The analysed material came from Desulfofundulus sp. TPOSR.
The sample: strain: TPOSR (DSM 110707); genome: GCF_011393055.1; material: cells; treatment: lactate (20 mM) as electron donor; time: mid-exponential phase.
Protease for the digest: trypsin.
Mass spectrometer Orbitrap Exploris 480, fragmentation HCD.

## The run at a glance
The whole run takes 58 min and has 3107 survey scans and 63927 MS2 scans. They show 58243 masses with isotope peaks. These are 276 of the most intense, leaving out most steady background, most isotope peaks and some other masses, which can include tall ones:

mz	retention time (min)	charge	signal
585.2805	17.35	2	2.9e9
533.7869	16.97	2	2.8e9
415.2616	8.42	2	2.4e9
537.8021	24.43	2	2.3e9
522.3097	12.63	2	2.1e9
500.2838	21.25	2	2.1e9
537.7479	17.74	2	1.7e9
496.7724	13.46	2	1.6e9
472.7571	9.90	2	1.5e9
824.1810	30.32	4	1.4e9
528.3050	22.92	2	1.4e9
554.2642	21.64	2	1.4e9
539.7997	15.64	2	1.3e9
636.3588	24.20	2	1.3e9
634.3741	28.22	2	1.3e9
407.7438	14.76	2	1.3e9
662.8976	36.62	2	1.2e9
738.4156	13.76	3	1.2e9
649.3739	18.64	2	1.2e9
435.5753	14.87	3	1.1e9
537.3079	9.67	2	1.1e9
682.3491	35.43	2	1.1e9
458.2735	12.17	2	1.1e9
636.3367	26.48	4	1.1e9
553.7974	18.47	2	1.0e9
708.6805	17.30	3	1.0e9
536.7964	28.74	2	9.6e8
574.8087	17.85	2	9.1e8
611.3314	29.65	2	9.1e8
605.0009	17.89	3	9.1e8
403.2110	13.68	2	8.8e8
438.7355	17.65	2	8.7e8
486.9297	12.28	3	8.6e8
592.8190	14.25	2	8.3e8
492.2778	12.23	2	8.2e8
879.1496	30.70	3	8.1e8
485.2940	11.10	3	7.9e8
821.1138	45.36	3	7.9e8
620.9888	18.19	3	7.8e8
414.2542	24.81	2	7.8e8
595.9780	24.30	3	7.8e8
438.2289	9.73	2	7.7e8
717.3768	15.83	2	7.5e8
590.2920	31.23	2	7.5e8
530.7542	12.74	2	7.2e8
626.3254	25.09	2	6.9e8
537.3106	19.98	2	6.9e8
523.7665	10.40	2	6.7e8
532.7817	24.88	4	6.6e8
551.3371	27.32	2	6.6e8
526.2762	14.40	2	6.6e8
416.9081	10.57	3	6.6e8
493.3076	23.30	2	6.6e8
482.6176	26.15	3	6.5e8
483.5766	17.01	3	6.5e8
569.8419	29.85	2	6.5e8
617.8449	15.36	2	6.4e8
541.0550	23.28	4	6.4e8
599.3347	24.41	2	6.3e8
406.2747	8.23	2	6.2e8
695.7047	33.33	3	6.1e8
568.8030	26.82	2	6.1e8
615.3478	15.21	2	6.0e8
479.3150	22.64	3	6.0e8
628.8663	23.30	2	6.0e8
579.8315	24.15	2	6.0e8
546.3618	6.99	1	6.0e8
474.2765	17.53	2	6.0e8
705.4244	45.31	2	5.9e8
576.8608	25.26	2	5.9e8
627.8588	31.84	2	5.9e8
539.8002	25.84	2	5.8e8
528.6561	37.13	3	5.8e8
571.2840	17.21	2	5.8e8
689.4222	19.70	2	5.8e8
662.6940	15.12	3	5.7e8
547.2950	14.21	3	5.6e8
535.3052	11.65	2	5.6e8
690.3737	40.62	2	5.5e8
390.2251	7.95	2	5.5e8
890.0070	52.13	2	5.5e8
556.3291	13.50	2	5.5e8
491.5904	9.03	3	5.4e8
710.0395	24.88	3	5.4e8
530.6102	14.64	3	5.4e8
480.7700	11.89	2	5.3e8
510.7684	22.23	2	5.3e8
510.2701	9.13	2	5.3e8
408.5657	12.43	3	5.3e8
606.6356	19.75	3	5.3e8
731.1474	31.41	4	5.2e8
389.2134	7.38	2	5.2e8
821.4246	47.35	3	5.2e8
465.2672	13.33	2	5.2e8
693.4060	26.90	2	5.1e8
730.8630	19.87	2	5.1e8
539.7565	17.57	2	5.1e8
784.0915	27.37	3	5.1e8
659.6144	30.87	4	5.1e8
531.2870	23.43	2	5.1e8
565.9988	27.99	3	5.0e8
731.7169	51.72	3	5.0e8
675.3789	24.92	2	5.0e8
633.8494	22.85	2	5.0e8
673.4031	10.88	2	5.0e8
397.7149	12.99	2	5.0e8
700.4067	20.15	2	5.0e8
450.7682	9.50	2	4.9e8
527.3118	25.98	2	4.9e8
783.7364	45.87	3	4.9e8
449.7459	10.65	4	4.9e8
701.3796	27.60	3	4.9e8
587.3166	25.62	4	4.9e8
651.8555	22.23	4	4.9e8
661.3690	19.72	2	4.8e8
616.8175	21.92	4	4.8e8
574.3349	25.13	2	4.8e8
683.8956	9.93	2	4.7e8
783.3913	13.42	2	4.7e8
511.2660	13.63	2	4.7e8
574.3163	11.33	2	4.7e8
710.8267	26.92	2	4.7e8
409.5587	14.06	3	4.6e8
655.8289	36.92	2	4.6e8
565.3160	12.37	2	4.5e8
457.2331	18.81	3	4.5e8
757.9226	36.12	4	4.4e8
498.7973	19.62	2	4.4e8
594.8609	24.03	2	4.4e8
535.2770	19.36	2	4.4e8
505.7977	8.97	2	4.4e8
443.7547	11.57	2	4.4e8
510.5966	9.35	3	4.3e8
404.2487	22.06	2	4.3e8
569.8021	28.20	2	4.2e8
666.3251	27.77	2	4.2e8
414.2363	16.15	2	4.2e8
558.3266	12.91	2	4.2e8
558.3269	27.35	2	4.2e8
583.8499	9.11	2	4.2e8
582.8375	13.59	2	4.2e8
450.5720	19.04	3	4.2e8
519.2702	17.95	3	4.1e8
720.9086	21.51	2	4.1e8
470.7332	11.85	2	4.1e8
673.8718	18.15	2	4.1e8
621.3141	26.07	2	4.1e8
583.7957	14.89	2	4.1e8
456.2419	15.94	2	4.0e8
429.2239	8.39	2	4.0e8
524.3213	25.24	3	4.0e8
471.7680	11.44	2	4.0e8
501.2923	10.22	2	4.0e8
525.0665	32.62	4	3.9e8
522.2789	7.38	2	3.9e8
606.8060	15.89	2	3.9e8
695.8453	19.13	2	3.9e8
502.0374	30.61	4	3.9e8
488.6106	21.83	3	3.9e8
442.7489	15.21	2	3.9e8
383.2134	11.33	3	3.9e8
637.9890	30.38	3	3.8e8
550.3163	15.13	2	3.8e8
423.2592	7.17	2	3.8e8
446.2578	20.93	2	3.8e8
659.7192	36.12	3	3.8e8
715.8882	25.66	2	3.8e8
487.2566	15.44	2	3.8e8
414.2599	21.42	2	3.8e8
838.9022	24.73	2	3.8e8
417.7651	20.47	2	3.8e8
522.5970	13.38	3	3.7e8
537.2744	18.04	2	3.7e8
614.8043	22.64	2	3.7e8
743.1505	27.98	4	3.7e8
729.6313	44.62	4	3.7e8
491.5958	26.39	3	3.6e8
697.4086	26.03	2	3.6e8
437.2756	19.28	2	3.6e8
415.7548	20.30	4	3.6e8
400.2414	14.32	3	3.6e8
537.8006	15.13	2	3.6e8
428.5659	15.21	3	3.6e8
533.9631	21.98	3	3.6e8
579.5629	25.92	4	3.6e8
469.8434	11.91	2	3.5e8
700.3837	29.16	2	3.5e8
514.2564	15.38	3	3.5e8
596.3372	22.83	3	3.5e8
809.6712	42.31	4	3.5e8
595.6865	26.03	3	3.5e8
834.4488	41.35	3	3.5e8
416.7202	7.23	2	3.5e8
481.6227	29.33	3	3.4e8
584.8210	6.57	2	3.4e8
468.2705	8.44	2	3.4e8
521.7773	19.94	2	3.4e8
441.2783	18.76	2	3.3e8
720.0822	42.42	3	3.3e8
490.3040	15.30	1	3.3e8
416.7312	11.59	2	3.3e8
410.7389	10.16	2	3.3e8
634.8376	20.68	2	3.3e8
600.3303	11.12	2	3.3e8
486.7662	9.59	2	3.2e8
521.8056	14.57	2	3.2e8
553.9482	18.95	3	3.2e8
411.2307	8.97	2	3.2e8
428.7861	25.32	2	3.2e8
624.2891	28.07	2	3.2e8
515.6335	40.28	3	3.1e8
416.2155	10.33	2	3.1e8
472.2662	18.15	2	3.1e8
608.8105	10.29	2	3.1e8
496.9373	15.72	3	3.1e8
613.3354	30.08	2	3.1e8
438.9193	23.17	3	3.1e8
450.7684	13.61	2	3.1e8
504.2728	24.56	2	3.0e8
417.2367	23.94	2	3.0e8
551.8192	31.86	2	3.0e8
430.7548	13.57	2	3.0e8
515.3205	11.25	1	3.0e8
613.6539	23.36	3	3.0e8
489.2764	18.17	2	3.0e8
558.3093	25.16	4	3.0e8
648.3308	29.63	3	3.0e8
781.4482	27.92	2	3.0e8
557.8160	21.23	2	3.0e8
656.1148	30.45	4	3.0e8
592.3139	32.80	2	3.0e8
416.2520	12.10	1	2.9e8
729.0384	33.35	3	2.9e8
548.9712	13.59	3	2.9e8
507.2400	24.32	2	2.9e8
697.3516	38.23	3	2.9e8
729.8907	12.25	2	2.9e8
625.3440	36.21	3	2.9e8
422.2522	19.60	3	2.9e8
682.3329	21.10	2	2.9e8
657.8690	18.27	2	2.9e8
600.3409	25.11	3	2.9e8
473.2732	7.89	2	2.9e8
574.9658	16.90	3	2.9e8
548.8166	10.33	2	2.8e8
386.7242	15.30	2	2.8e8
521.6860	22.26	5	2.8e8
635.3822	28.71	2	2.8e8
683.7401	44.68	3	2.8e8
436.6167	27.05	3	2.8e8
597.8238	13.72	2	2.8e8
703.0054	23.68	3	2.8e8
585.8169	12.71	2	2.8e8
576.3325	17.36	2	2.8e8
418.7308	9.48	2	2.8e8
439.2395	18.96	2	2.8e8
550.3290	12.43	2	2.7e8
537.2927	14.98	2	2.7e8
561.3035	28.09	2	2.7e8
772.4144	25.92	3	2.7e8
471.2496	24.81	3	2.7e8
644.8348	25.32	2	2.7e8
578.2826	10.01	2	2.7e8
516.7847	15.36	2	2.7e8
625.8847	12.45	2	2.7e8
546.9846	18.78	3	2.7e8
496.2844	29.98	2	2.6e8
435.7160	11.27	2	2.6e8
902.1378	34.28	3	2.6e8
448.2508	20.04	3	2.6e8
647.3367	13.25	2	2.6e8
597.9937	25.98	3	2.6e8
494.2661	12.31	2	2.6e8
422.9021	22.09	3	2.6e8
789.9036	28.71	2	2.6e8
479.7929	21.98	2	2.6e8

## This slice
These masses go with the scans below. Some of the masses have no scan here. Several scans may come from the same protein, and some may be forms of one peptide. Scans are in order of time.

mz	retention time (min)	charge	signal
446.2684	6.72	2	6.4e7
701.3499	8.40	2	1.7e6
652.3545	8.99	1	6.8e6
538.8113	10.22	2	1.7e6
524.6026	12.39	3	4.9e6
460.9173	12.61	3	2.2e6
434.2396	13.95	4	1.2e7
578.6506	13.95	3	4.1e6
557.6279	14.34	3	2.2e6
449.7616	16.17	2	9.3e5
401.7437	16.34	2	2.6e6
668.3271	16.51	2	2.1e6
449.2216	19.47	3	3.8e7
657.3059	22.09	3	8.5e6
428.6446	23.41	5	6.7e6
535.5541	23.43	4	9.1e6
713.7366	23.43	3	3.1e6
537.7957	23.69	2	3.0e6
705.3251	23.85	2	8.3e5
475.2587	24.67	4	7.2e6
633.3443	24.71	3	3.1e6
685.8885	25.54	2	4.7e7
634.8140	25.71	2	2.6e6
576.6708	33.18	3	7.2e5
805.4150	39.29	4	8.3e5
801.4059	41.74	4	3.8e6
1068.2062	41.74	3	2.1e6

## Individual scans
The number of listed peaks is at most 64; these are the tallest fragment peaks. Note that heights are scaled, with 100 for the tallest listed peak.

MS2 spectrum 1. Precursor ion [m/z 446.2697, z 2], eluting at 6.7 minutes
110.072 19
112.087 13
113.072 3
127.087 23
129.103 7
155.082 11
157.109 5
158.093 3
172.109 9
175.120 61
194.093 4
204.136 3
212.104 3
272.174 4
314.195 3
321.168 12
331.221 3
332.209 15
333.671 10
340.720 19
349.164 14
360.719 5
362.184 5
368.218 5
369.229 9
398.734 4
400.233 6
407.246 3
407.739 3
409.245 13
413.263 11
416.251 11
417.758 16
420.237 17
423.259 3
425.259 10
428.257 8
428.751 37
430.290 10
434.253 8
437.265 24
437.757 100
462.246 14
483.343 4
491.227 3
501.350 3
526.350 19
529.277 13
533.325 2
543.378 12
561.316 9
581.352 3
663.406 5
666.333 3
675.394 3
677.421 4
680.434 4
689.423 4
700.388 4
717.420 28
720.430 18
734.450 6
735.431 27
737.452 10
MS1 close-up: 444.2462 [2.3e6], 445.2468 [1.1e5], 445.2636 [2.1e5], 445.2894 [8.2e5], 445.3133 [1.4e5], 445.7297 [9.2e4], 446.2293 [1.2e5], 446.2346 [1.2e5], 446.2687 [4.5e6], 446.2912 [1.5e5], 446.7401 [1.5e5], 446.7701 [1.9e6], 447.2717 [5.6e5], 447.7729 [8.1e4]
Fragment ions: precursor-NH3++ at 437.757; y1+ at 175.120; b7+ at 717.420; precursor-H2O++ at 437.265; a2+ at 127.087; imm(H) at 110.072; y4-NH3+ at 526.350; y5++ at 340.720; y6-NH3+ at 720.430; y7++ at 417.758; y5-NH3++ at 332.209; b4+ at 349.164; b5+ at 462.246; y7-NH3++ at 409.245; imm(R-NH3) at 112.087; y4+ at 543.378; a4+ at 321.168; b2+ at 155.082; y3-NH3+ at 413.263; y6+ at 737.452; y3+ at 430.290; b6+ at 561.316; y6++ at 369.229; a5+ at 434.253; y1-H2O+ at 157.109; y5-NH3+ at 663.406; y6-NH3++ at 360.719; a7+ at 689.423; b3-H2O+ at 194.093; y5+ at 680.434; b7-NH3+ at 700.388; y2+ at 331.221; b3+ at 212.104; y1-NH3+ at 158.093; y2-NH3+ at 314.195; a6+ at 533.325
Best match: GPGHIVRR [almost certain]
From: Ketol-acid reductoisomerase (NADP(+)) (ilvC, A0A1M6E5V0, Desulfofundulus thermosubterraneus)

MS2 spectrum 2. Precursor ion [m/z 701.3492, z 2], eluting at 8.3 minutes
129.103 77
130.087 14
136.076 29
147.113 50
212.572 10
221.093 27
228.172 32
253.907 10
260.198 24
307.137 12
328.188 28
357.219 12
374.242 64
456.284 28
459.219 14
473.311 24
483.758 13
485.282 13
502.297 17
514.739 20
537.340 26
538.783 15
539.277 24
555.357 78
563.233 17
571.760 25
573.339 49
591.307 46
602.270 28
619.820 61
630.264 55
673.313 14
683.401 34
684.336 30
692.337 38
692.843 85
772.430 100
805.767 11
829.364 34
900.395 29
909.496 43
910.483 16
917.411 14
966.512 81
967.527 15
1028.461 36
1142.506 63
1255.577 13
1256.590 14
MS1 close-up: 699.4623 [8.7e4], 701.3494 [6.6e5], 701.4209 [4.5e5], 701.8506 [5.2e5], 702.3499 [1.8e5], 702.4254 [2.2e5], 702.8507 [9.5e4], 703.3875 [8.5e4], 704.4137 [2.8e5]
Fragment ions: y7+ at 772.430; precursor-NH3++ at 692.843; y9+ at 966.512; y1-H2O+ at 129.103; y3+ at 374.242; b11+ at 1142.506; y12++ at 619.820; b6+ at 630.264; y1+ at 147.113; y5+ at 573.339; y11++ at 591.307; y8+ at 909.496; precursor-H2O++ at 692.337; b10+ at 1028.461; b8+ at 829.364; b9+ at 900.395; imm(Y) at 136.076; a6+ at 602.270; b2+ at 221.093; b11++ at 571.760; y2+ at 260.198; y10-NH3++ at 539.277; b10++ at 514.739; b11-NH3++ at 563.233; y4+ at 502.297; y1-NH3+ at 130.087; b12+ M+1 at 1256.590; b12+ at 1255.577; y4-NH3+ at 485.282; y9++ at 483.758; y3-NH3+ at 357.219
Best match: YGSQGHAQAQNLK [almost certain]
From: Ketol-acid reductoisomerase (NADP(+)) (ilvC, A0A1M6E5V0, Desulfofundulus thermosubterraneus)

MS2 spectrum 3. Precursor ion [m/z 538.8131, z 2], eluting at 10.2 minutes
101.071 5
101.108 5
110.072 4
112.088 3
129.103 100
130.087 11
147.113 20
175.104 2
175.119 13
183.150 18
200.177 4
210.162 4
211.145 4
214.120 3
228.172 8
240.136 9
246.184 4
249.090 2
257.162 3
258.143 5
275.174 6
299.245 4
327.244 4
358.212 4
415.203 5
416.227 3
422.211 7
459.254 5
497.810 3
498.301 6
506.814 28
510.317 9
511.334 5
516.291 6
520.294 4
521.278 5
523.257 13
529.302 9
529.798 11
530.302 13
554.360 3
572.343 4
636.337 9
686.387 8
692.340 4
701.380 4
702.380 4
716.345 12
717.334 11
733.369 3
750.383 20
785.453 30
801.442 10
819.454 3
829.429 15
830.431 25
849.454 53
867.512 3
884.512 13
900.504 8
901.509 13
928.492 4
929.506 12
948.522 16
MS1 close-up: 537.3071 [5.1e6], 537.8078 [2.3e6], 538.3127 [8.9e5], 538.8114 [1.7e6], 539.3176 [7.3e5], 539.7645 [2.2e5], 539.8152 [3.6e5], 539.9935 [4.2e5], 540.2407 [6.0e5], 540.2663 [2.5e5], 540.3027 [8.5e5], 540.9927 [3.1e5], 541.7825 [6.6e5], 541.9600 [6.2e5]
Fragment ions: no ion series assigned
Best match: none found

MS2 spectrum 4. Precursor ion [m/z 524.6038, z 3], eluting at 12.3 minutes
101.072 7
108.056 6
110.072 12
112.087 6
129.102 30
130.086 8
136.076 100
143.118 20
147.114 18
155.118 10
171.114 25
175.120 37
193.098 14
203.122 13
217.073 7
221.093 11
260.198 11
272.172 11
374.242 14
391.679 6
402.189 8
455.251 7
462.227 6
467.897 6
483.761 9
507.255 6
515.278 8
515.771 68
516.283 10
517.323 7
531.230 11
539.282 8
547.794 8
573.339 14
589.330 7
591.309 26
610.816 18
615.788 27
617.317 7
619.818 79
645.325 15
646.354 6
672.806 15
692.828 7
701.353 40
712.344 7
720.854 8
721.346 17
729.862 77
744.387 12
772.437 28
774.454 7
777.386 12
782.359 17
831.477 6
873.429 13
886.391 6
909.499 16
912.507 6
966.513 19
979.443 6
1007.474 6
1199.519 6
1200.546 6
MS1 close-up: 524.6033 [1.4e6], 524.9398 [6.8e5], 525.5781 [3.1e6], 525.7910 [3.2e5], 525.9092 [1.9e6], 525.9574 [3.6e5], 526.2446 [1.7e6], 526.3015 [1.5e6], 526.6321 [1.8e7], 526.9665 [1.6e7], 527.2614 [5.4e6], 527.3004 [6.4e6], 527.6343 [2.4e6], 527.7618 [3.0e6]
Compared with scan 2, the neutral mass is about 170.11 Da heavier. Shared peaks include scan 2's y3+, y5+, y7+, y8+, y9+, y9++, y11++ and y12++.
Fragment ions: imm(Y) at 136.076; y12++ at 619.818; y14++ at 729.862; y13++ at 701.353; y1-H2O+ at 129.102; y7+ at 772.437; y11++ at 591.309; b2+ at 171.114; a2+ at 143.118; y9+ at 966.513; y1+ at 147.114; y12-H2O++ at 610.816; y14-NH3++ at 721.346; b8-H2O+ at 782.359; y8+ at 909.499; internal GY-CO at 193.098; y3+ at 374.242; y5+ at 573.339; imm(H) at 110.072; internal GY at 221.093; y2+ at 260.198; y9++ at 483.761; y1-NH3+ at 130.086; y10++ at 547.794; y10-NH3++ at 539.282; y14-H2O++ at 720.854; imm(Q) at 101.072; y8++ at 455.251; b8-H2O++ at 391.679
Best match: LGYGSQGHAQAQNLK [more likely than not]; IGYGSQGHAQAQNLK [less likely]
Leucine and isoleucine cannot be told apart here.
From: Ketol-acid reductoisomerase (NADP(+)) (ilvC, A0A1M6E5V0, Desulfofundulus thermosubterraneus)

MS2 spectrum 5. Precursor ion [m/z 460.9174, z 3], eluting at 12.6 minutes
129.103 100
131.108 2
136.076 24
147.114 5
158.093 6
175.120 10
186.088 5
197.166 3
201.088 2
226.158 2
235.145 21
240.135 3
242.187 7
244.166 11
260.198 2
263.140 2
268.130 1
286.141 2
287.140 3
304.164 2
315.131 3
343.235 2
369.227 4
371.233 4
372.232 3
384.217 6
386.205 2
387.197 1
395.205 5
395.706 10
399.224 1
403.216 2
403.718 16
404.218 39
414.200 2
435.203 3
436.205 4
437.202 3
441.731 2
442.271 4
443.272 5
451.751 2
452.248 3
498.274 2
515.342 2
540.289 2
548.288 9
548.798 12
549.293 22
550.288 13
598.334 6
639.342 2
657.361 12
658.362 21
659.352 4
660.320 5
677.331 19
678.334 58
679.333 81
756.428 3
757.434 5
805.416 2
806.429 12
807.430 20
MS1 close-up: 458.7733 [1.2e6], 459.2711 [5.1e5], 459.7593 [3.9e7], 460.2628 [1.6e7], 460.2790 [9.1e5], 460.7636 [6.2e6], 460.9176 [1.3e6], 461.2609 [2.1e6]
Fragment ions: y9++ at 548.798; y1+ at 175.120; y6++ at 384.217; y10++ at 598.334; a2+ at 158.093; b2+ at 186.088; b4+ at 386.205; y7++ at 441.731; y8++ at 498.274; y9-NH3++ at 540.289; y4+ at 515.342; y10+++ at 399.224; b3-NH3+ at 268.130
Best match: NAVTIDHDAIRR [highly likely]
From: IS1634 family transposase (GFC01_14355, A0A6N7IW89, Desulfofundulus thermobenzoicus)

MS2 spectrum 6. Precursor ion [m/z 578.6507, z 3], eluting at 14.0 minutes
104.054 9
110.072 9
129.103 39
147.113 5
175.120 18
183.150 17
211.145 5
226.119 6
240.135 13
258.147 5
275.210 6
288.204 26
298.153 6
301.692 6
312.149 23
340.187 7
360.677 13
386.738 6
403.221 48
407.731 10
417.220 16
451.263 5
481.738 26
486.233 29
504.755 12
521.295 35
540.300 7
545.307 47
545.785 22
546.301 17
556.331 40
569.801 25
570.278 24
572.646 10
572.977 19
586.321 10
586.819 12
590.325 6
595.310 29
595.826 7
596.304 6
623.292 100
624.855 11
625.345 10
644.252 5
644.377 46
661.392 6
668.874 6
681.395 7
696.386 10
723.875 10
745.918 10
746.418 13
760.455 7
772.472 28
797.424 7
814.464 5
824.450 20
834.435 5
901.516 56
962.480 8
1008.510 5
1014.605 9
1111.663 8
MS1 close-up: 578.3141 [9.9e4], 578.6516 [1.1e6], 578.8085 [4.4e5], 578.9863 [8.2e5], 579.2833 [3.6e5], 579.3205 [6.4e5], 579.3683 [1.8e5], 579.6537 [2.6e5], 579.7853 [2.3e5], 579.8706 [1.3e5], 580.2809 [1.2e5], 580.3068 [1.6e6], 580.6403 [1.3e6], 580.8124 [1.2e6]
Fragment ions: b5+ at 623.292; y8+ at 901.516; y5+ at 545.307; y6+ at 644.377; y10++ at 556.331; b4+ at 486.233; y7+ at 772.472; y2+ at 288.204; b8++ at 481.738; b5++ at 312.149; b9++ at 545.785; precursor-NH3+++ at 572.977; y1+ at 175.120; internal PI-CO at 183.150; b7++ at 417.220; internal EK-H2O at 240.135; b6++ at 360.677; b10-H2O++ M+1 at 586.819; y11++ at 624.855; precursor-H2O+++ at 572.646; b13++ at 723.875; b10-H2O++ at 586.321; y9+ at 1014.605; imm(H) at 110.072; y10+ at 1111.663; b8+ at 962.480; internal PIE at 340.187; y7++ at 386.738; internal PI at 211.145; y8++ at 451.263; internal EK at 258.147
Best match: REAEHPIEKVGAELR [almost certain]
From: Ketol-acid reductoisomerase (NADP(+)) (ilvC, A0A1M6E5V0, Desulfofundulus thermosubterraneus)

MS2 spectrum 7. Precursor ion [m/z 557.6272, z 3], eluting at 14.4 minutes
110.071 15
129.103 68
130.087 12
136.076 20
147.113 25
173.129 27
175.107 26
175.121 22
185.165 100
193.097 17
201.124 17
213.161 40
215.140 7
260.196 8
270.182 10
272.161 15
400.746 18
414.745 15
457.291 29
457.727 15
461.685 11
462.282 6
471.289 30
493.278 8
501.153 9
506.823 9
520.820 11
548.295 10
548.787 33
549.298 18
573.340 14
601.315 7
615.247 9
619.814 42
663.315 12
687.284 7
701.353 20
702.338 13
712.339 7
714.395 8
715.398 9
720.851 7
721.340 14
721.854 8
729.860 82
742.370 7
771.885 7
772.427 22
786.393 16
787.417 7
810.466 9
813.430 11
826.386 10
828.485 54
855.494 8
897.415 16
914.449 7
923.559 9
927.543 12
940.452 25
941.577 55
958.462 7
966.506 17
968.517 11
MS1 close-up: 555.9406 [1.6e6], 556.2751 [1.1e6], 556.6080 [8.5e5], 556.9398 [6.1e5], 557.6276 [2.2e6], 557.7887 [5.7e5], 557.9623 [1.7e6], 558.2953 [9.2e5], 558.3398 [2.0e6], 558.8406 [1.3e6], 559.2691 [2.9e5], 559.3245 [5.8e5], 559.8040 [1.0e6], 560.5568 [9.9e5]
Compared with scan 2, this peptide measures about 269.18 Da heavier. Shared peaks include that scan's y1+, y2+, y5+, y7+, y9+ and y12++.
Fragment ions: a2+ at 185.165; y14++ at 729.860; y1-H2O+ at 129.103; y12++ at 619.814; b2+ at 213.161; y1+ at 147.113; y7+ at 772.427; imm(Y) at 136.076; y13++ at 701.353; y9+ at 966.506; y15++ at 786.393; imm(H) at 110.071; y14-NH3++ at 721.340; y5+ at 573.340; y1-NH3+ at 130.087; b3+ at 270.182; y2+ at 260.196; y14-H2O++ at 720.851
Best match: VLGYGSQGHAQAQNLK [more likely than not]; VIGYGSQGHAQAQNLK [less likely]
Leucine and isoleucine cannot be told apart here.
From: Ketol-acid reductoisomerase (NADP(+)) (ilvC, A0A1M6E5V0, Desulfofundulus thermosubterraneus)

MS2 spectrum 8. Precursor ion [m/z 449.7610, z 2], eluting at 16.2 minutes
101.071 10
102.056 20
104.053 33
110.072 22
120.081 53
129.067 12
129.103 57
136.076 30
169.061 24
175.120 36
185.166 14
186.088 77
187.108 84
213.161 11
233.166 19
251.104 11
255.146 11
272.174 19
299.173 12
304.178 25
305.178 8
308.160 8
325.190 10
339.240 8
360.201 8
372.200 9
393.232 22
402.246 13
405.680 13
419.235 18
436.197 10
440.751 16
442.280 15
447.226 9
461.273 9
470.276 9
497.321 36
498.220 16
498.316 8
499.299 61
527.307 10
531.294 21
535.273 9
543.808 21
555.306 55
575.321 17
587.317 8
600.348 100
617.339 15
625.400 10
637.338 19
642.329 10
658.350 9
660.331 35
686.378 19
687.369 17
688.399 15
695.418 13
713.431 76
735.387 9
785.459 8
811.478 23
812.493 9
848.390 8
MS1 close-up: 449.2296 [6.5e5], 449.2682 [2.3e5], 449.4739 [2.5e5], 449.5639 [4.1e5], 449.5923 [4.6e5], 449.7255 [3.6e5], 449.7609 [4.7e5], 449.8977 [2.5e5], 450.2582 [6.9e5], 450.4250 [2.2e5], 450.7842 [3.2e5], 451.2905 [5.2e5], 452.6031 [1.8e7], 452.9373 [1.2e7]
Fragment ions: y6+ at 600.348; b2+ at 186.088; y7+ at 713.431; y5+ at 499.299; y1+ at 175.120; b2-NH3+ at 169.061; y2+ at 272.174; precursor-H2O++ at 440.751; y4+ at 442.280; y7-H2O+ at 695.418; b3+ at 299.173; y2-NH3+ at 255.146; imm(Q) at 101.071; internal GGIP at 325.190
Best match: GQLTGGIPR [almost certain]
From: Probable cell division protein WhiA (whiA, A0A1M6C462, Desulfofundulus thermosubterraneus)

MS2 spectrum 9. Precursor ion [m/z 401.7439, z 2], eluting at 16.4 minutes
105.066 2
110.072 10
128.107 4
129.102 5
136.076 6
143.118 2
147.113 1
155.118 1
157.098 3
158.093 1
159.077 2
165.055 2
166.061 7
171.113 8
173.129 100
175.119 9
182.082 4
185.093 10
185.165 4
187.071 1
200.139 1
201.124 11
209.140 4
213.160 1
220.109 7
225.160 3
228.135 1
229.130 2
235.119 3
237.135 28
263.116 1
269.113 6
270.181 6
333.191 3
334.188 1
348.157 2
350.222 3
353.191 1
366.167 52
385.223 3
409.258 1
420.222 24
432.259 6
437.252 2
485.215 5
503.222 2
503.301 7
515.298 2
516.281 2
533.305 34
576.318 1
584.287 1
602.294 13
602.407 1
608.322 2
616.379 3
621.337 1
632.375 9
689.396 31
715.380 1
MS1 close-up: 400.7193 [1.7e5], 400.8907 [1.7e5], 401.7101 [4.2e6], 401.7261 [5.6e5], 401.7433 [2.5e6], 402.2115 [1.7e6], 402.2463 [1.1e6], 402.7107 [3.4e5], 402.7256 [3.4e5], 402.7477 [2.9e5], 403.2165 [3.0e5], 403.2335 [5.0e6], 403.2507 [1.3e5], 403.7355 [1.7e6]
Fragment ions: y5+ at 533.305; y7+ at 689.396; y4+ at 420.222; y6+ at 632.375; y1+ at 175.119; b2+ at 171.113; b3+ at 270.181; y3+ at 333.191; a2+ at 143.118; y2-NH3+ at 229.130; y5-NH3+ at 516.281; y5-H2O+ at 515.298; y1-NH3+ at 158.093
Best match: LGVLSSAR [almost certain]
From: Formate dehydrogenase subunit alpha (GFC01_00115, A0A6N7IL58, Desulfofundulus thermobenzoicus)

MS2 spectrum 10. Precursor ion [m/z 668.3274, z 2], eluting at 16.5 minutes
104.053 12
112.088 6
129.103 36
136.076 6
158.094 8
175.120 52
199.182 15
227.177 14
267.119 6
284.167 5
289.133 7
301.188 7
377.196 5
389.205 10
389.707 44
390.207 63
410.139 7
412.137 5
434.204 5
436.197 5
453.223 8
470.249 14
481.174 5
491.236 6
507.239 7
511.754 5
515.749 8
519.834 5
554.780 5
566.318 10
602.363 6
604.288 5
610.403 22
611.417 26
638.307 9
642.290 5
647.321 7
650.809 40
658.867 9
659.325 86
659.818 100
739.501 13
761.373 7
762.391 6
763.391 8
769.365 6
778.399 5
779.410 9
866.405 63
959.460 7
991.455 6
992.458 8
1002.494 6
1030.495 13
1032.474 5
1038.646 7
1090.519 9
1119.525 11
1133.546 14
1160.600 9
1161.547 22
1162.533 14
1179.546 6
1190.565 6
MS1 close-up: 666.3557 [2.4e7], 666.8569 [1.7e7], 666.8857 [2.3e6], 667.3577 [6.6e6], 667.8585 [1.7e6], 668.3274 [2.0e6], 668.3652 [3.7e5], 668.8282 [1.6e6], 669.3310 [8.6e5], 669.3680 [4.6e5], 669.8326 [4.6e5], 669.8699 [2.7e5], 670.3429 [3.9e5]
Fragment ions: precursor-NH3++ at 659.818; precursor-H2O++ at 659.325; y7+ at 866.405; y1+ at 175.120; b10+ at 1161.547; b4+ at 470.249; b9+ at 1030.495; imm(M) at 104.053; y9-NH3+ at 1119.525; y5+ at 638.307; b9++ at 515.749; y1-NH3+ at 158.094; b4-NH3+ at 453.223; b9-NH3++ at 507.239; b8+ at 959.460; y2-NH3+ at 289.133; y10-NH3+ at 1190.565; imm(R-NH3) at 112.088; a9+ at 1002.494; y4+ at 491.236; y8++ at 511.754; y10++ at 604.288; y3+ at 377.196
Best match: QANRPMFNAMR [almost certain]
From: a variant or close relative of Ketol-acid reductoisomerase (NADP(+)) (ilvC, A0A1M6E5V0, Desulfofundulus thermosubterraneus)

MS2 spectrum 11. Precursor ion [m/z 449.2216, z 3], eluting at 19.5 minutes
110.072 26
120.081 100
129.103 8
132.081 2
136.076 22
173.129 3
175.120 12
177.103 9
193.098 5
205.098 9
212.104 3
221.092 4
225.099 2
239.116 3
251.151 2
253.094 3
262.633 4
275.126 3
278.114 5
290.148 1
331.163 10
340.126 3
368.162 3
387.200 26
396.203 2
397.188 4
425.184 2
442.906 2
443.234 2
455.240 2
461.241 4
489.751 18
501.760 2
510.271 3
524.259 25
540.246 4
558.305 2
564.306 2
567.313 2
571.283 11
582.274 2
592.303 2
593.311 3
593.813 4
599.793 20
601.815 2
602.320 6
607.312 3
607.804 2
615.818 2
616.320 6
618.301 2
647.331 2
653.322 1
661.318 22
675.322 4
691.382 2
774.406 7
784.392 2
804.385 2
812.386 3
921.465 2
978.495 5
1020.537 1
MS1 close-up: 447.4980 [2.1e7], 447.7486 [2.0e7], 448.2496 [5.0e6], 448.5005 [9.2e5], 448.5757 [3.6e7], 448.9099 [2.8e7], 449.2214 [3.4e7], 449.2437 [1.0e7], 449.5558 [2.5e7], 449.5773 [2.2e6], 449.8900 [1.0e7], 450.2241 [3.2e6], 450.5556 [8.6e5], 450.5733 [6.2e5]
Fragment ions: imm(F) at 120.081; imm(H) at 110.072; y3+ at 387.200; y4+ at 524.259; y5+ at 661.318; imm(Y) at 136.076; y10++ at 599.793; y8++ at 489.751; y1+ at 175.120; y9++ at 571.283; y5++ at 331.163; a2+ at 177.103; b2+ at 205.098; y6+ at 774.406; internal GY-CO at 193.098; y8+ at 978.495; internal GYG at 278.114; y7++ at 461.241; internal GY at 221.092; y4++ at 262.633; a4+ at 397.188; b3+ at 368.162; internal HH at 275.126; internal GFIH at 455.240; b4+ at 425.184; internal IH at 251.151; b7-H2O+ at 804.385; y7+ at 921.465; y2+ at 290.148
Best match: FGYGFIHHPDR [almost certain]
From: Formate dehydrogenase subunit alpha (GFC01_00115, A0A6N7IL58, Desulfofundulus thermobenzoicus)

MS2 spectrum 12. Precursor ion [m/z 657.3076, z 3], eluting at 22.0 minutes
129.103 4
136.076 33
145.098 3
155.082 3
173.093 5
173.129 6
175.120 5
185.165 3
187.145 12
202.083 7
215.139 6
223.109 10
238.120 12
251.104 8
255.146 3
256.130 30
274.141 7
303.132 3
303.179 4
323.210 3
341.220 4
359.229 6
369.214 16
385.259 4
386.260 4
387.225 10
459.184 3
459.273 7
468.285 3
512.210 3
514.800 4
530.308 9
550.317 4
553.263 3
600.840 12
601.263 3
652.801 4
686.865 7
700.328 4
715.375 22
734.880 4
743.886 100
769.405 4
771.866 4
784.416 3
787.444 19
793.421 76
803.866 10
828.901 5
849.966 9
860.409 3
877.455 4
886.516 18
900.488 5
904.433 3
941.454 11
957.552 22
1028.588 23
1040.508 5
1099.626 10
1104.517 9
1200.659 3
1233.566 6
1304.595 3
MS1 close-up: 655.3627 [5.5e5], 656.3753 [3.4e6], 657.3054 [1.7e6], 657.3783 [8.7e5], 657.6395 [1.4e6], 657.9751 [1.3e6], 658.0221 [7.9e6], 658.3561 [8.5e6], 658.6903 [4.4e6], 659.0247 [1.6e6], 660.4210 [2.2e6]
Fragment ions: imm(Y) at 136.076; y8+ at 941.454; y14++ at 803.866; a2+ at 223.109; y9+ at 1104.517; b2+ at 251.104; y10+ at 1233.566; y1+ at 175.120; y8-CH4SO+ at 877.455; y6+ at 769.405; y14-CH4SO++ at 771.866; y11++ at 652.801; y11+ at 1304.595; y15++ at 860.409
Best match: YSISNTAEYGDYM[Oxidation]VGKR [almost certain]
From: Ketol-acid reductoisomerase (NADP(+)) (ilvC, A0A1M6E5V0, Desulfofundulus thermosubterraneus)
Another precursor seems to contribute: ATTIVGGGDTAAAVEKAGVAGR [z=3] - b2+ at 173.093; b3+ at 274.141; y3+ at 303.179; b4+ at 387.225; y5+ at 459.273; y6+ at 530.308; y8+ at 787.444; y9+ at 886.516; y10+ at 957.552; y11+ at 1028.588; y12+ at 1099.626

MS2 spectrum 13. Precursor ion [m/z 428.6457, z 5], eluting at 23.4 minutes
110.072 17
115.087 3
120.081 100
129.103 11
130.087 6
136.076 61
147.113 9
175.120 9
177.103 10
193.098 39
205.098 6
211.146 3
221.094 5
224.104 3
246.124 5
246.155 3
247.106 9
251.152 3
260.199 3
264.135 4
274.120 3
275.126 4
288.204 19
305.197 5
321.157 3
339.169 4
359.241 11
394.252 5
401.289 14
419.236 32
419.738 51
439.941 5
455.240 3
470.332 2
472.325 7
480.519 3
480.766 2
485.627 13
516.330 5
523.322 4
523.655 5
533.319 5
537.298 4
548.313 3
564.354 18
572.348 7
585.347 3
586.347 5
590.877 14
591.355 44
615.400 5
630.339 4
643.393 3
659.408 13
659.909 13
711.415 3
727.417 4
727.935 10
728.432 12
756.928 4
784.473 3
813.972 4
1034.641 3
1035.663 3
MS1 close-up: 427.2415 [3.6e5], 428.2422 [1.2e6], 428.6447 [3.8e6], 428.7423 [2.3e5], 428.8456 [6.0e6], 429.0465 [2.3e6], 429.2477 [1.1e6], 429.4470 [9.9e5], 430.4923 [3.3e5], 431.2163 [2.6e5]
Relative to scan 11, this peptide measures about 793.55 Da heavier. Shared peaks include scan 11's b2+. Moved by the same mass, divided by the ion's charge: that scan's y4++ to 659.408 (y11++ here), y5++ to 727.935 (y12++ here).
Fragment ions: imm(F) at 120.081; imm(Y) at 136.076; y15+++ at 591.355; internal GY-CO at 193.098; imm(H) at 110.072; y10++ at 590.877; y11++ M+1 at 659.909; y12+++ at 485.627; y11++ at 659.408; y12++ M+1 at 728.432; y1-H2O+ at 129.103; y12++ at 727.935; a2+ at 177.103; y1+ at 147.113; y14+++ at 572.348; b2+ at 205.098; y1-NH3+ at 130.087; y13+++ M+1 at 523.655; y11+++ at 439.941; y10+++ at 394.252; internal GY at 221.094; y13+++ at 523.322; internal HH at 275.126; y2+ at 260.199; internal GFIH at 455.240; internal IH at 251.152; internal PDRLTK at 711.415; internal PL at 211.146; y13++ at 784.473; y4+ at 470.332
Best match: FGYGFIHHPDRLTKPLIK [almost certain]
From: Formate dehydrogenase subunit alpha (GFC01_00115, A0A6N7IL58, Desulfofundulus thermobenzoicus)

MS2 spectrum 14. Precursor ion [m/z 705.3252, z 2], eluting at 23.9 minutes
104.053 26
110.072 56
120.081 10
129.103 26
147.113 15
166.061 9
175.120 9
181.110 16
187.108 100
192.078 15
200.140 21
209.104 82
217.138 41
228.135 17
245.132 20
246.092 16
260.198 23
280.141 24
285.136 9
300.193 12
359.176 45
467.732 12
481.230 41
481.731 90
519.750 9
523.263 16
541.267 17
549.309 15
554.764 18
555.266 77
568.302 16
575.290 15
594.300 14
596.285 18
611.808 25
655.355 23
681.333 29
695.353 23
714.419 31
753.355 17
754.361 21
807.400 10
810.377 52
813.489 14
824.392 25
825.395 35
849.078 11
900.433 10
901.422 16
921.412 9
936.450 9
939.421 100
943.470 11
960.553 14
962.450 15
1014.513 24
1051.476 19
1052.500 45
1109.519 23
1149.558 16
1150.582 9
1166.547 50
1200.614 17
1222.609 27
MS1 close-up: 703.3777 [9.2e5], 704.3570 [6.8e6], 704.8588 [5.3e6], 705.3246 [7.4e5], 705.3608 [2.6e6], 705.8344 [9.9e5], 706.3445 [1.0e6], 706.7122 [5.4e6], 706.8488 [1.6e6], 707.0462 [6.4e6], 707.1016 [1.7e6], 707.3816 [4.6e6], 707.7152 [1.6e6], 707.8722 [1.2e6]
Fragment ions: b3+ at 359.176; y1-H2O+ at 129.103; imm(M) at 104.053; y9+ at 1051.476; b2+ at 246.092; y1+ at 147.113; y7+ at 807.400; y8+ at 936.450
Best match: MNLDETQASWSK [highly likely]
From: IS1634 family transposase (GFC01_14355, A0A6N7IW89, Desulfofundulus thermobenzoicus)

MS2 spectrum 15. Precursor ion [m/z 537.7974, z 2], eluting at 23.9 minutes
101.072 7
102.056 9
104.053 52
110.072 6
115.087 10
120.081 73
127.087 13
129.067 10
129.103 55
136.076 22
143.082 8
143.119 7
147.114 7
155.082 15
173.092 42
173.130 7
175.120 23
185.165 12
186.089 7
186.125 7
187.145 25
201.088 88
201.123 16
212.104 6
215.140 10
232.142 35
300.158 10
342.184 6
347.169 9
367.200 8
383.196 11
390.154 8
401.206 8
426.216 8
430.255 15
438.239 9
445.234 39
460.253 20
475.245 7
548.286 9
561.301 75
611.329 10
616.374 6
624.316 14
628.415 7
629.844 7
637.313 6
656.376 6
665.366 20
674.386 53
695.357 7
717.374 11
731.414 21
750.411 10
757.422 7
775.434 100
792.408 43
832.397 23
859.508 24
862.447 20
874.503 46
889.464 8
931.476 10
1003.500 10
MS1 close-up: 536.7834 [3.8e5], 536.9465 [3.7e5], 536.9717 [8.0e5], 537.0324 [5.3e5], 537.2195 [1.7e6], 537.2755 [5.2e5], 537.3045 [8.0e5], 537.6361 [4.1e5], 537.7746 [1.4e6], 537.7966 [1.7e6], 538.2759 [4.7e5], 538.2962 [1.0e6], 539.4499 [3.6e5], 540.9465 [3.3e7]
Fragment ions: y7+ at 775.434; b2+ at 201.088; y5+ at 561.301; y6+ at 674.386; y8+ at 874.503; a2+ at 173.092; y2+ at 232.142; internal TL-CO at 187.145; y1+ at 175.120; y4+ at 460.253; internal VT at 201.123; b4-H2O+ at 383.196; internal TL at 215.140; b3+ at 300.158; y3+ at 347.169; imm(E) at 102.056; b4+ at 401.206; internal VT-CO at 173.130; y7-H2O+ at 757.422; y6-H2O+ at 656.376
Best match: AEVTLTIDGR [almost certain]
From: a variant or close relative of Formate dehydrogenase subunit alpha (GFC01_00115, A0A6N7IL58, Desulfofundulus thermobenzoicus)

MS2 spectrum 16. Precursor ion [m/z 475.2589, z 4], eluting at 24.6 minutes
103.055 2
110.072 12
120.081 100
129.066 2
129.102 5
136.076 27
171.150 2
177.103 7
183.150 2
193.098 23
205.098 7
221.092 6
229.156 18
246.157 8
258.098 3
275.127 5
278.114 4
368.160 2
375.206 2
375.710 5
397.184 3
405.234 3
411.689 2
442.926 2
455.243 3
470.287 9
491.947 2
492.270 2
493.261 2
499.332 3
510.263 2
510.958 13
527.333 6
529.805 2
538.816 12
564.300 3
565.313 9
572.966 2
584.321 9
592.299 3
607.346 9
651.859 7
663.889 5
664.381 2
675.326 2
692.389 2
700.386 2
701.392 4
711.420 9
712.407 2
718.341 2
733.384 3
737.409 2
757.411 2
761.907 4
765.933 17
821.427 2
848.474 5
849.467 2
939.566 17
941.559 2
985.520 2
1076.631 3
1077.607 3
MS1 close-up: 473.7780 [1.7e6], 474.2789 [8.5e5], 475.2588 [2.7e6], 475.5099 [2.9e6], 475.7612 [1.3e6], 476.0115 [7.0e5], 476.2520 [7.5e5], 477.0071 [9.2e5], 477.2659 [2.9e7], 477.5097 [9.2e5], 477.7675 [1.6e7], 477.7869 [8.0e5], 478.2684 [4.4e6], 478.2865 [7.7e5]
Compared with scan 13, this peptide measures about 241.19 Da lighter. Recurring here: that scan's b2+. Moved by the same mass, divided by the ion's charge: that scan's y10++ to 470.287 (y8++ here), y11++ to 538.816 (y9++ here), y12++ to 607.346 (y10++ here), y12+++ to 405.234 (y10+++ here), y13++ to 663.889 (y11++ here).
Fragment ions: imm(F) at 120.081; imm(Y) at 136.076; internal GY-CO at 193.098; y2+ at 229.156; y13++ at 765.933; y8+ at 939.566; y13+++ at 510.958; y9++ at 538.816; imm(H) at 110.072; y10++ at 607.346; y15+++ at 584.321; y14+++ at 565.313; y8++ at 470.287; internal PDRLTK at 711.420; b2+ at 205.098; a2+ at 177.103; internal GY at 221.092; internal HH at 275.127; y11++ at 663.889; internal GYG at 278.114; y9+ at 1076.631; internal GFIH at 455.243; y10+++ at 405.234; b3+ at 368.160; y12+++ at 491.947; y11+++ at 442.926
Best match: FGYGFIHHPDRLTKPL [almost certain]
From: Formate dehydrogenase subunit alpha (GFC01_00115, A0A6N7IL58, Desulfofundulus thermobenzoicus)

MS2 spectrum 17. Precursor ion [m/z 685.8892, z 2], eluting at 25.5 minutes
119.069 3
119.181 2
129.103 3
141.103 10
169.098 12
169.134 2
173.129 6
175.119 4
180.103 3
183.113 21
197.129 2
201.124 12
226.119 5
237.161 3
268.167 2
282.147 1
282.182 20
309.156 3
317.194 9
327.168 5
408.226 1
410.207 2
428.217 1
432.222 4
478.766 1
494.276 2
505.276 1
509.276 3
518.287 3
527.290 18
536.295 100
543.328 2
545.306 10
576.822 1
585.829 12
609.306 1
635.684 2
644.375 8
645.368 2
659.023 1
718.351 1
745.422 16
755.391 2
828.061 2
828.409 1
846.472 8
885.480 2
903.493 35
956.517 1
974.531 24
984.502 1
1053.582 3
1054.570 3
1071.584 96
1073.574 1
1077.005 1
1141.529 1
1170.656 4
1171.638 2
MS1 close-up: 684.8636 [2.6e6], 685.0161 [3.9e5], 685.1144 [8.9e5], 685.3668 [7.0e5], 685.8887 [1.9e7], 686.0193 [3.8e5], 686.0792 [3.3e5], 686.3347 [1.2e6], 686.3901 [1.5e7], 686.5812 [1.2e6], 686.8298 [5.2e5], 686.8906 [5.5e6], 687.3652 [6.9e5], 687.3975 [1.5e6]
Fragment ions: y11++ at 536.295; y11+ at 1071.584; y9+ at 903.493; y10+ at 974.531; b2-H2O+ at 183.113; b3-H2O+ at 282.182; y7+ at 745.422; b2+ at 201.124; internal PA at 169.098; y12++ at 585.829; y5+ at 545.306; internal PA-CO at 141.103; y3+ at 317.194; y8+ at 846.472; y6+ at 644.375; a2+ at 173.129; internal PAGT at 327.168; internal PAG at 226.119; y12+ at 1170.656; y4+ at 432.222; y1+ at 175.119; y11-H2O+ at 1053.582; internal VP-CO at 169.134; internal VP at 197.129; internal VPA at 268.167; y9-H2O+ at 885.480; y10-H2O+ at 956.517; y12-H2O++ at 576.822; internal PAGTT at 428.217; y10-H2O++ at 478.766
Best match: VTVPAGTTVLDAAR [almost certain]
From: a variant or close relative of Formate dehydrogenase subunit alpha (GFC01_00115, A0A6N7IL58, Desulfofundulus thermobenzoicus)

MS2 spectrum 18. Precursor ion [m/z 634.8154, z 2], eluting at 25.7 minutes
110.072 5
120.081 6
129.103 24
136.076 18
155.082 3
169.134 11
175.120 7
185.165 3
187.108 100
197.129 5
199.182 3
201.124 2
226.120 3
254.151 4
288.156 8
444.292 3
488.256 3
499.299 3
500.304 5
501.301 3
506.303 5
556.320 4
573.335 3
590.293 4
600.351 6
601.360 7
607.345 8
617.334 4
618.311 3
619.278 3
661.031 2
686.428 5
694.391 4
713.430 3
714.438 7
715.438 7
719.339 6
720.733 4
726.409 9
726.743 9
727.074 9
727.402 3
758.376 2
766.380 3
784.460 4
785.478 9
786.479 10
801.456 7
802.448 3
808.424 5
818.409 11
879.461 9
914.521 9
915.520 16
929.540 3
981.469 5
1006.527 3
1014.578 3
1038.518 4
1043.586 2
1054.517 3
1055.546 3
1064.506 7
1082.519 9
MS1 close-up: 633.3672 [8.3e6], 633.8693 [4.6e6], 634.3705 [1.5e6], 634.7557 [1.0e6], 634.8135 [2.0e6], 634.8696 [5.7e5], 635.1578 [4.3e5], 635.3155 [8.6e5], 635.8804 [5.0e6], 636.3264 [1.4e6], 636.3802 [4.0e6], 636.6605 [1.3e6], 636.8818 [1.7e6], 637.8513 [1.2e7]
Fragment ions: y2+ at 187.108; imm(Y) at 136.076; b8+ at 818.409; b10+ at 1082.519; y3+ at 288.156; b10-H2O+ at 1064.506; b7+ at 719.339; imm(F) at 120.081; b9+ at 981.469; b3-NH3+ at 254.151; b6+ at 590.293; a10+ at 1054.517
Best match: AKADGFEVYTPA [more likely than not]
From: Ketol-acid reductoisomerase (NADP(+)) (ilvC, A0A1M6E5V0, Desulfofundulus thermosubterraneus), if the peptide is right

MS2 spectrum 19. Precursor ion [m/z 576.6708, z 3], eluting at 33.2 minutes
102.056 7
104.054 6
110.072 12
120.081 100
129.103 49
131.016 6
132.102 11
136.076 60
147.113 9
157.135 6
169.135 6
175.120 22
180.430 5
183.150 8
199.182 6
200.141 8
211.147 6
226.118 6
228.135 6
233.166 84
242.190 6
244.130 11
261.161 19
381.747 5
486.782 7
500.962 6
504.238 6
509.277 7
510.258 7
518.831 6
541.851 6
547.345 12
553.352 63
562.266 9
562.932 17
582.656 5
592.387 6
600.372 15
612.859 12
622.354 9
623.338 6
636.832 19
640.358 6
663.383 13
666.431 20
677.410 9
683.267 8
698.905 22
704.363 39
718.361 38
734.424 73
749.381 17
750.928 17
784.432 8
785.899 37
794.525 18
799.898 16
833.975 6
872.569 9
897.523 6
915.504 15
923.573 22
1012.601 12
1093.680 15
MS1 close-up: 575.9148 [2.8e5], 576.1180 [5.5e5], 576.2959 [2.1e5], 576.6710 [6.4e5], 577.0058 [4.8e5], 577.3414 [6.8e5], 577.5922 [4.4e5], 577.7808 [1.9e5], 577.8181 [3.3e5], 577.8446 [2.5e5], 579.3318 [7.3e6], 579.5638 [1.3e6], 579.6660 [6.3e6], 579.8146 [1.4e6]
Fragment ions: imm(F) at 120.081; a2+ at 233.166; y14++ at 734.424; y5+ at 553.352; y13++ at 698.905; y1+ at 175.120; y8+ at 923.573; y6+ at 666.431; b2+ at 261.161; y7+ at 794.525; y10+ at 1093.680; y12++ at 663.383; y10++ at 547.345; y11++ at 612.859; internal AAT at 244.130; imm(E) at 102.056; y9++ at 518.831; internal AAT-H2O at 226.118; imm(M) at 104.054
Best match: FIAATMGLEKLPPALR [almost certain]
From: Probable cell division protein WhiA (whiA, A0A1M6C462, Desulfofundulus thermosubterraneus)

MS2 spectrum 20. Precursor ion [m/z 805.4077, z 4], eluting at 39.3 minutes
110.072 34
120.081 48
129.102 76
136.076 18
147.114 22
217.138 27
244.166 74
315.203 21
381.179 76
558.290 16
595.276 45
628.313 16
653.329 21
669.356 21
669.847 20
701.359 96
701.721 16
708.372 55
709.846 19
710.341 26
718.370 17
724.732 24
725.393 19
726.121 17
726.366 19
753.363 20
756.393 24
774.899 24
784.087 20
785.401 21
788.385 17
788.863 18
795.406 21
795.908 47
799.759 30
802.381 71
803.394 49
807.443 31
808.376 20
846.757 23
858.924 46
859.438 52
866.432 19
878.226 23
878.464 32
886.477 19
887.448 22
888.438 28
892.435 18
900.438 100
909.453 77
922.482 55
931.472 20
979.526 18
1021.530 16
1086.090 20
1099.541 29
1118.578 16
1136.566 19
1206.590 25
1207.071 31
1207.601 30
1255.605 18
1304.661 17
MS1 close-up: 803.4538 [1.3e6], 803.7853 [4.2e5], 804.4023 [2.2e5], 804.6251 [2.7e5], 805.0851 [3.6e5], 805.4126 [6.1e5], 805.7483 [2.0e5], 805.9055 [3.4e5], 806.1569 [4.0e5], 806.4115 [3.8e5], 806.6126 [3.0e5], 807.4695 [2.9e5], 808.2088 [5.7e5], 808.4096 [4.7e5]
Fragment ions: no ion series assigned
Best match: unassigned

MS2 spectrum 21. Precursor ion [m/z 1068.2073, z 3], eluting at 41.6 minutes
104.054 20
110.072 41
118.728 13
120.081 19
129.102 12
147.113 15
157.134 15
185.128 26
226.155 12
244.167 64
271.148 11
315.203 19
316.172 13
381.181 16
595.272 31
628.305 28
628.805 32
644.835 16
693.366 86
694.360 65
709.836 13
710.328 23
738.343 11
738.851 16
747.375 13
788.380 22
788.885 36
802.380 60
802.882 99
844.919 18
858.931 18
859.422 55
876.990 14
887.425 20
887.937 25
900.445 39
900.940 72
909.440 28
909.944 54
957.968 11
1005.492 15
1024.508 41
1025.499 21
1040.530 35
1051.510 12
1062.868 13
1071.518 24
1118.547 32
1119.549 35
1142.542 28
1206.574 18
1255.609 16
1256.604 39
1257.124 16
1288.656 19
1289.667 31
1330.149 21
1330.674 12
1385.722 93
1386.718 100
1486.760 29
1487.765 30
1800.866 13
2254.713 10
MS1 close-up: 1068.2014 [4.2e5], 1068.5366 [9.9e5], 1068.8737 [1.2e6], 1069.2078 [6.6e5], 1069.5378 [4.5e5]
Fragment ions: no ion series assigned
Best match: no reliable match

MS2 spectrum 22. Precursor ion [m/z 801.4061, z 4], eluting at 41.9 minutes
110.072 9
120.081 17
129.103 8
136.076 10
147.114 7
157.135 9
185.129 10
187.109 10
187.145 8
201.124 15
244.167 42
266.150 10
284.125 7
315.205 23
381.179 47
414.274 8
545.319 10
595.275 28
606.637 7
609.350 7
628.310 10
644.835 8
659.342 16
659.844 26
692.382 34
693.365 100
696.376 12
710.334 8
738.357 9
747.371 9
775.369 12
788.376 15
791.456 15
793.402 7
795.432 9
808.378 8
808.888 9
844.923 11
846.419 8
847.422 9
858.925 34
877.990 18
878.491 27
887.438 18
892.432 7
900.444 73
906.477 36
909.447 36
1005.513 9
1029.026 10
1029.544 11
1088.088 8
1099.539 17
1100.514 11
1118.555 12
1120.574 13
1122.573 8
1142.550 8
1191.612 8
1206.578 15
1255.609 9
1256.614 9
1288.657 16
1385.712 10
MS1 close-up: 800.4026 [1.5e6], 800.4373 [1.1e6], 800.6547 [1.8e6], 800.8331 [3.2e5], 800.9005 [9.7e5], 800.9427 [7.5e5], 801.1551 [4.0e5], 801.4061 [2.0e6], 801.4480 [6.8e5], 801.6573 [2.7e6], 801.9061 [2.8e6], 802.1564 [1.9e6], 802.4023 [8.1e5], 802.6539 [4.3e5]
Fragment ions: no ion series assigned
Best match: not identified

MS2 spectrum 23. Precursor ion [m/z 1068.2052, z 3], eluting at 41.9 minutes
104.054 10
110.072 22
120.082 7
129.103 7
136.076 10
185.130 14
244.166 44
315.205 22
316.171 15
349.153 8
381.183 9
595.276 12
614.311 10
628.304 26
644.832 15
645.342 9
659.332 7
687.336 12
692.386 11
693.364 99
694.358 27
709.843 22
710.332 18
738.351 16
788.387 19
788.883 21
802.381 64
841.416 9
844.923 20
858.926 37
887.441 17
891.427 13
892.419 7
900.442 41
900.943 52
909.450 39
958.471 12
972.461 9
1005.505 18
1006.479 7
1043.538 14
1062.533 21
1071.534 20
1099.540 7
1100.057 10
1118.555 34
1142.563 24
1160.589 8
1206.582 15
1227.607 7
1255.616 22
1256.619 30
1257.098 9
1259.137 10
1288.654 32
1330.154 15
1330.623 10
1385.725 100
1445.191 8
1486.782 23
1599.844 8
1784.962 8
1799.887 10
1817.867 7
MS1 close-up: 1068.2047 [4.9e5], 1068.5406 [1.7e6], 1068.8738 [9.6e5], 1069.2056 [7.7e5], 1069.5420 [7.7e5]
Fragment ions: no ion series assigned
Best match: unknown

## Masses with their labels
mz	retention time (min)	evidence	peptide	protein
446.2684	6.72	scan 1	GPGHIVRR	ilvC
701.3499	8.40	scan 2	YGSQGHAQAQNLK	ilvC
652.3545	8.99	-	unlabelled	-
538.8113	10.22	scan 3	unlabelled	-
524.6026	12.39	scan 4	LGYGSQGHAQAQNLK (I or L uncertain)	ilvC
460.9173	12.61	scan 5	NAVTIDHDAIRR	IS1634 family transposase (A0A6N7IW89)
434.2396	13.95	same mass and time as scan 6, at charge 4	REAEHPIEKVGAELR	ilvC
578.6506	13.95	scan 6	REAEHPIEKVGAELR	ilvC
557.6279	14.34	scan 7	VLGYGSQGHAQAQNLK (I or L uncertain)	ilvC
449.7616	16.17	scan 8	GQLTGGIPR	whiA
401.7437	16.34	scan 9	LGVLSSAR	Formate dehydrogenase subunit alpha (A0A6N7IL58)
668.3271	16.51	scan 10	QANRPMFNAMR	a variant or close relative of ilvC
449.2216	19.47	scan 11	FGYGFIHHPDR	Formate dehydrogenase subunit alpha (A0A6N7IL58)
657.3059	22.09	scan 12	YSISNTAEYGDYM[Oxidation]VGKR	ilvC
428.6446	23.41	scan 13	FGYGFIHHPDRLTKPLIK	Formate dehydrogenase subunit alpha (A0A6N7IL58)
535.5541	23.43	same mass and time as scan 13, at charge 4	FGYGFIHHPDRLTKPLIK	Formate dehydrogenase subunit alpha (A0A6N7IL58)
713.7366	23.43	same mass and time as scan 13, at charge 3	FGYGFIHHPDRLTKPLIK	Formate dehydrogenase subunit alpha (A0A6N7IL58)
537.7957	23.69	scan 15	AEVTLTIDGR	a variant or close relative of Formate dehydrogenase subunit alpha (A0A6N7IL58)
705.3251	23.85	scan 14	MNLDETQASWSK	IS1634 family transposase (A0A6N7IW89)
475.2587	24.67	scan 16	FGYGFIHHPDRLTKPL	Formate dehydrogenase subunit alpha (A0A6N7IL58)
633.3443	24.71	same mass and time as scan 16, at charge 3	FGYGFIHHPDRLTKPL	Formate dehydrogenase subunit alpha (A0A6N7IL58)
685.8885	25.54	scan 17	VTVPAGTTVLDAAR	a variant or close relative of Formate dehydrogenase subunit alpha (A0A6N7IL58)
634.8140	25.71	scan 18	AKADGFEVYTPA (uncertain)	ilvC, if the peptide is right
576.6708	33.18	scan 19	FIAATMGLEKLPPALR	whiA
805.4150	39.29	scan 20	unlabelled	-
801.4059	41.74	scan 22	unlabelled	-
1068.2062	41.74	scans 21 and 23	unlabelled	-

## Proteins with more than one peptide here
- Scans 1, 2, 4, 6, 7, 10 and 12: 7 peptides of Ketol-acid reductoisomerase (NADP(+)) (ilvC, A0A1M6E5V0, Desulfofundulus thermosubterraneus) or of its close relatives. Scan 18 may belong here too.
- Scans 5 and 14: 2 peptides of IS1634 family transposase (GFC01_14355, A0A6N7IW89, Desulfofundulus thermobenzoicus). These scans cover residues 68-79 and 382-393 of its 529 residues.
- Scans 8 and 19: 2 peptides of Probable cell division protein WhiA (whiA, A0A1M6C462, Desulfofundulus thermosubterraneus). These scans cover residues 111-119 and 250-265 of its 314 residues.
- Scans 9, 11, 13, 15, 16 and 17: 6 peptides of Formate dehydrogenase subunit alpha (GFC01_00115, A0A6N7IL58, Desulfofundulus thermobenzoicus) or of its close relatives.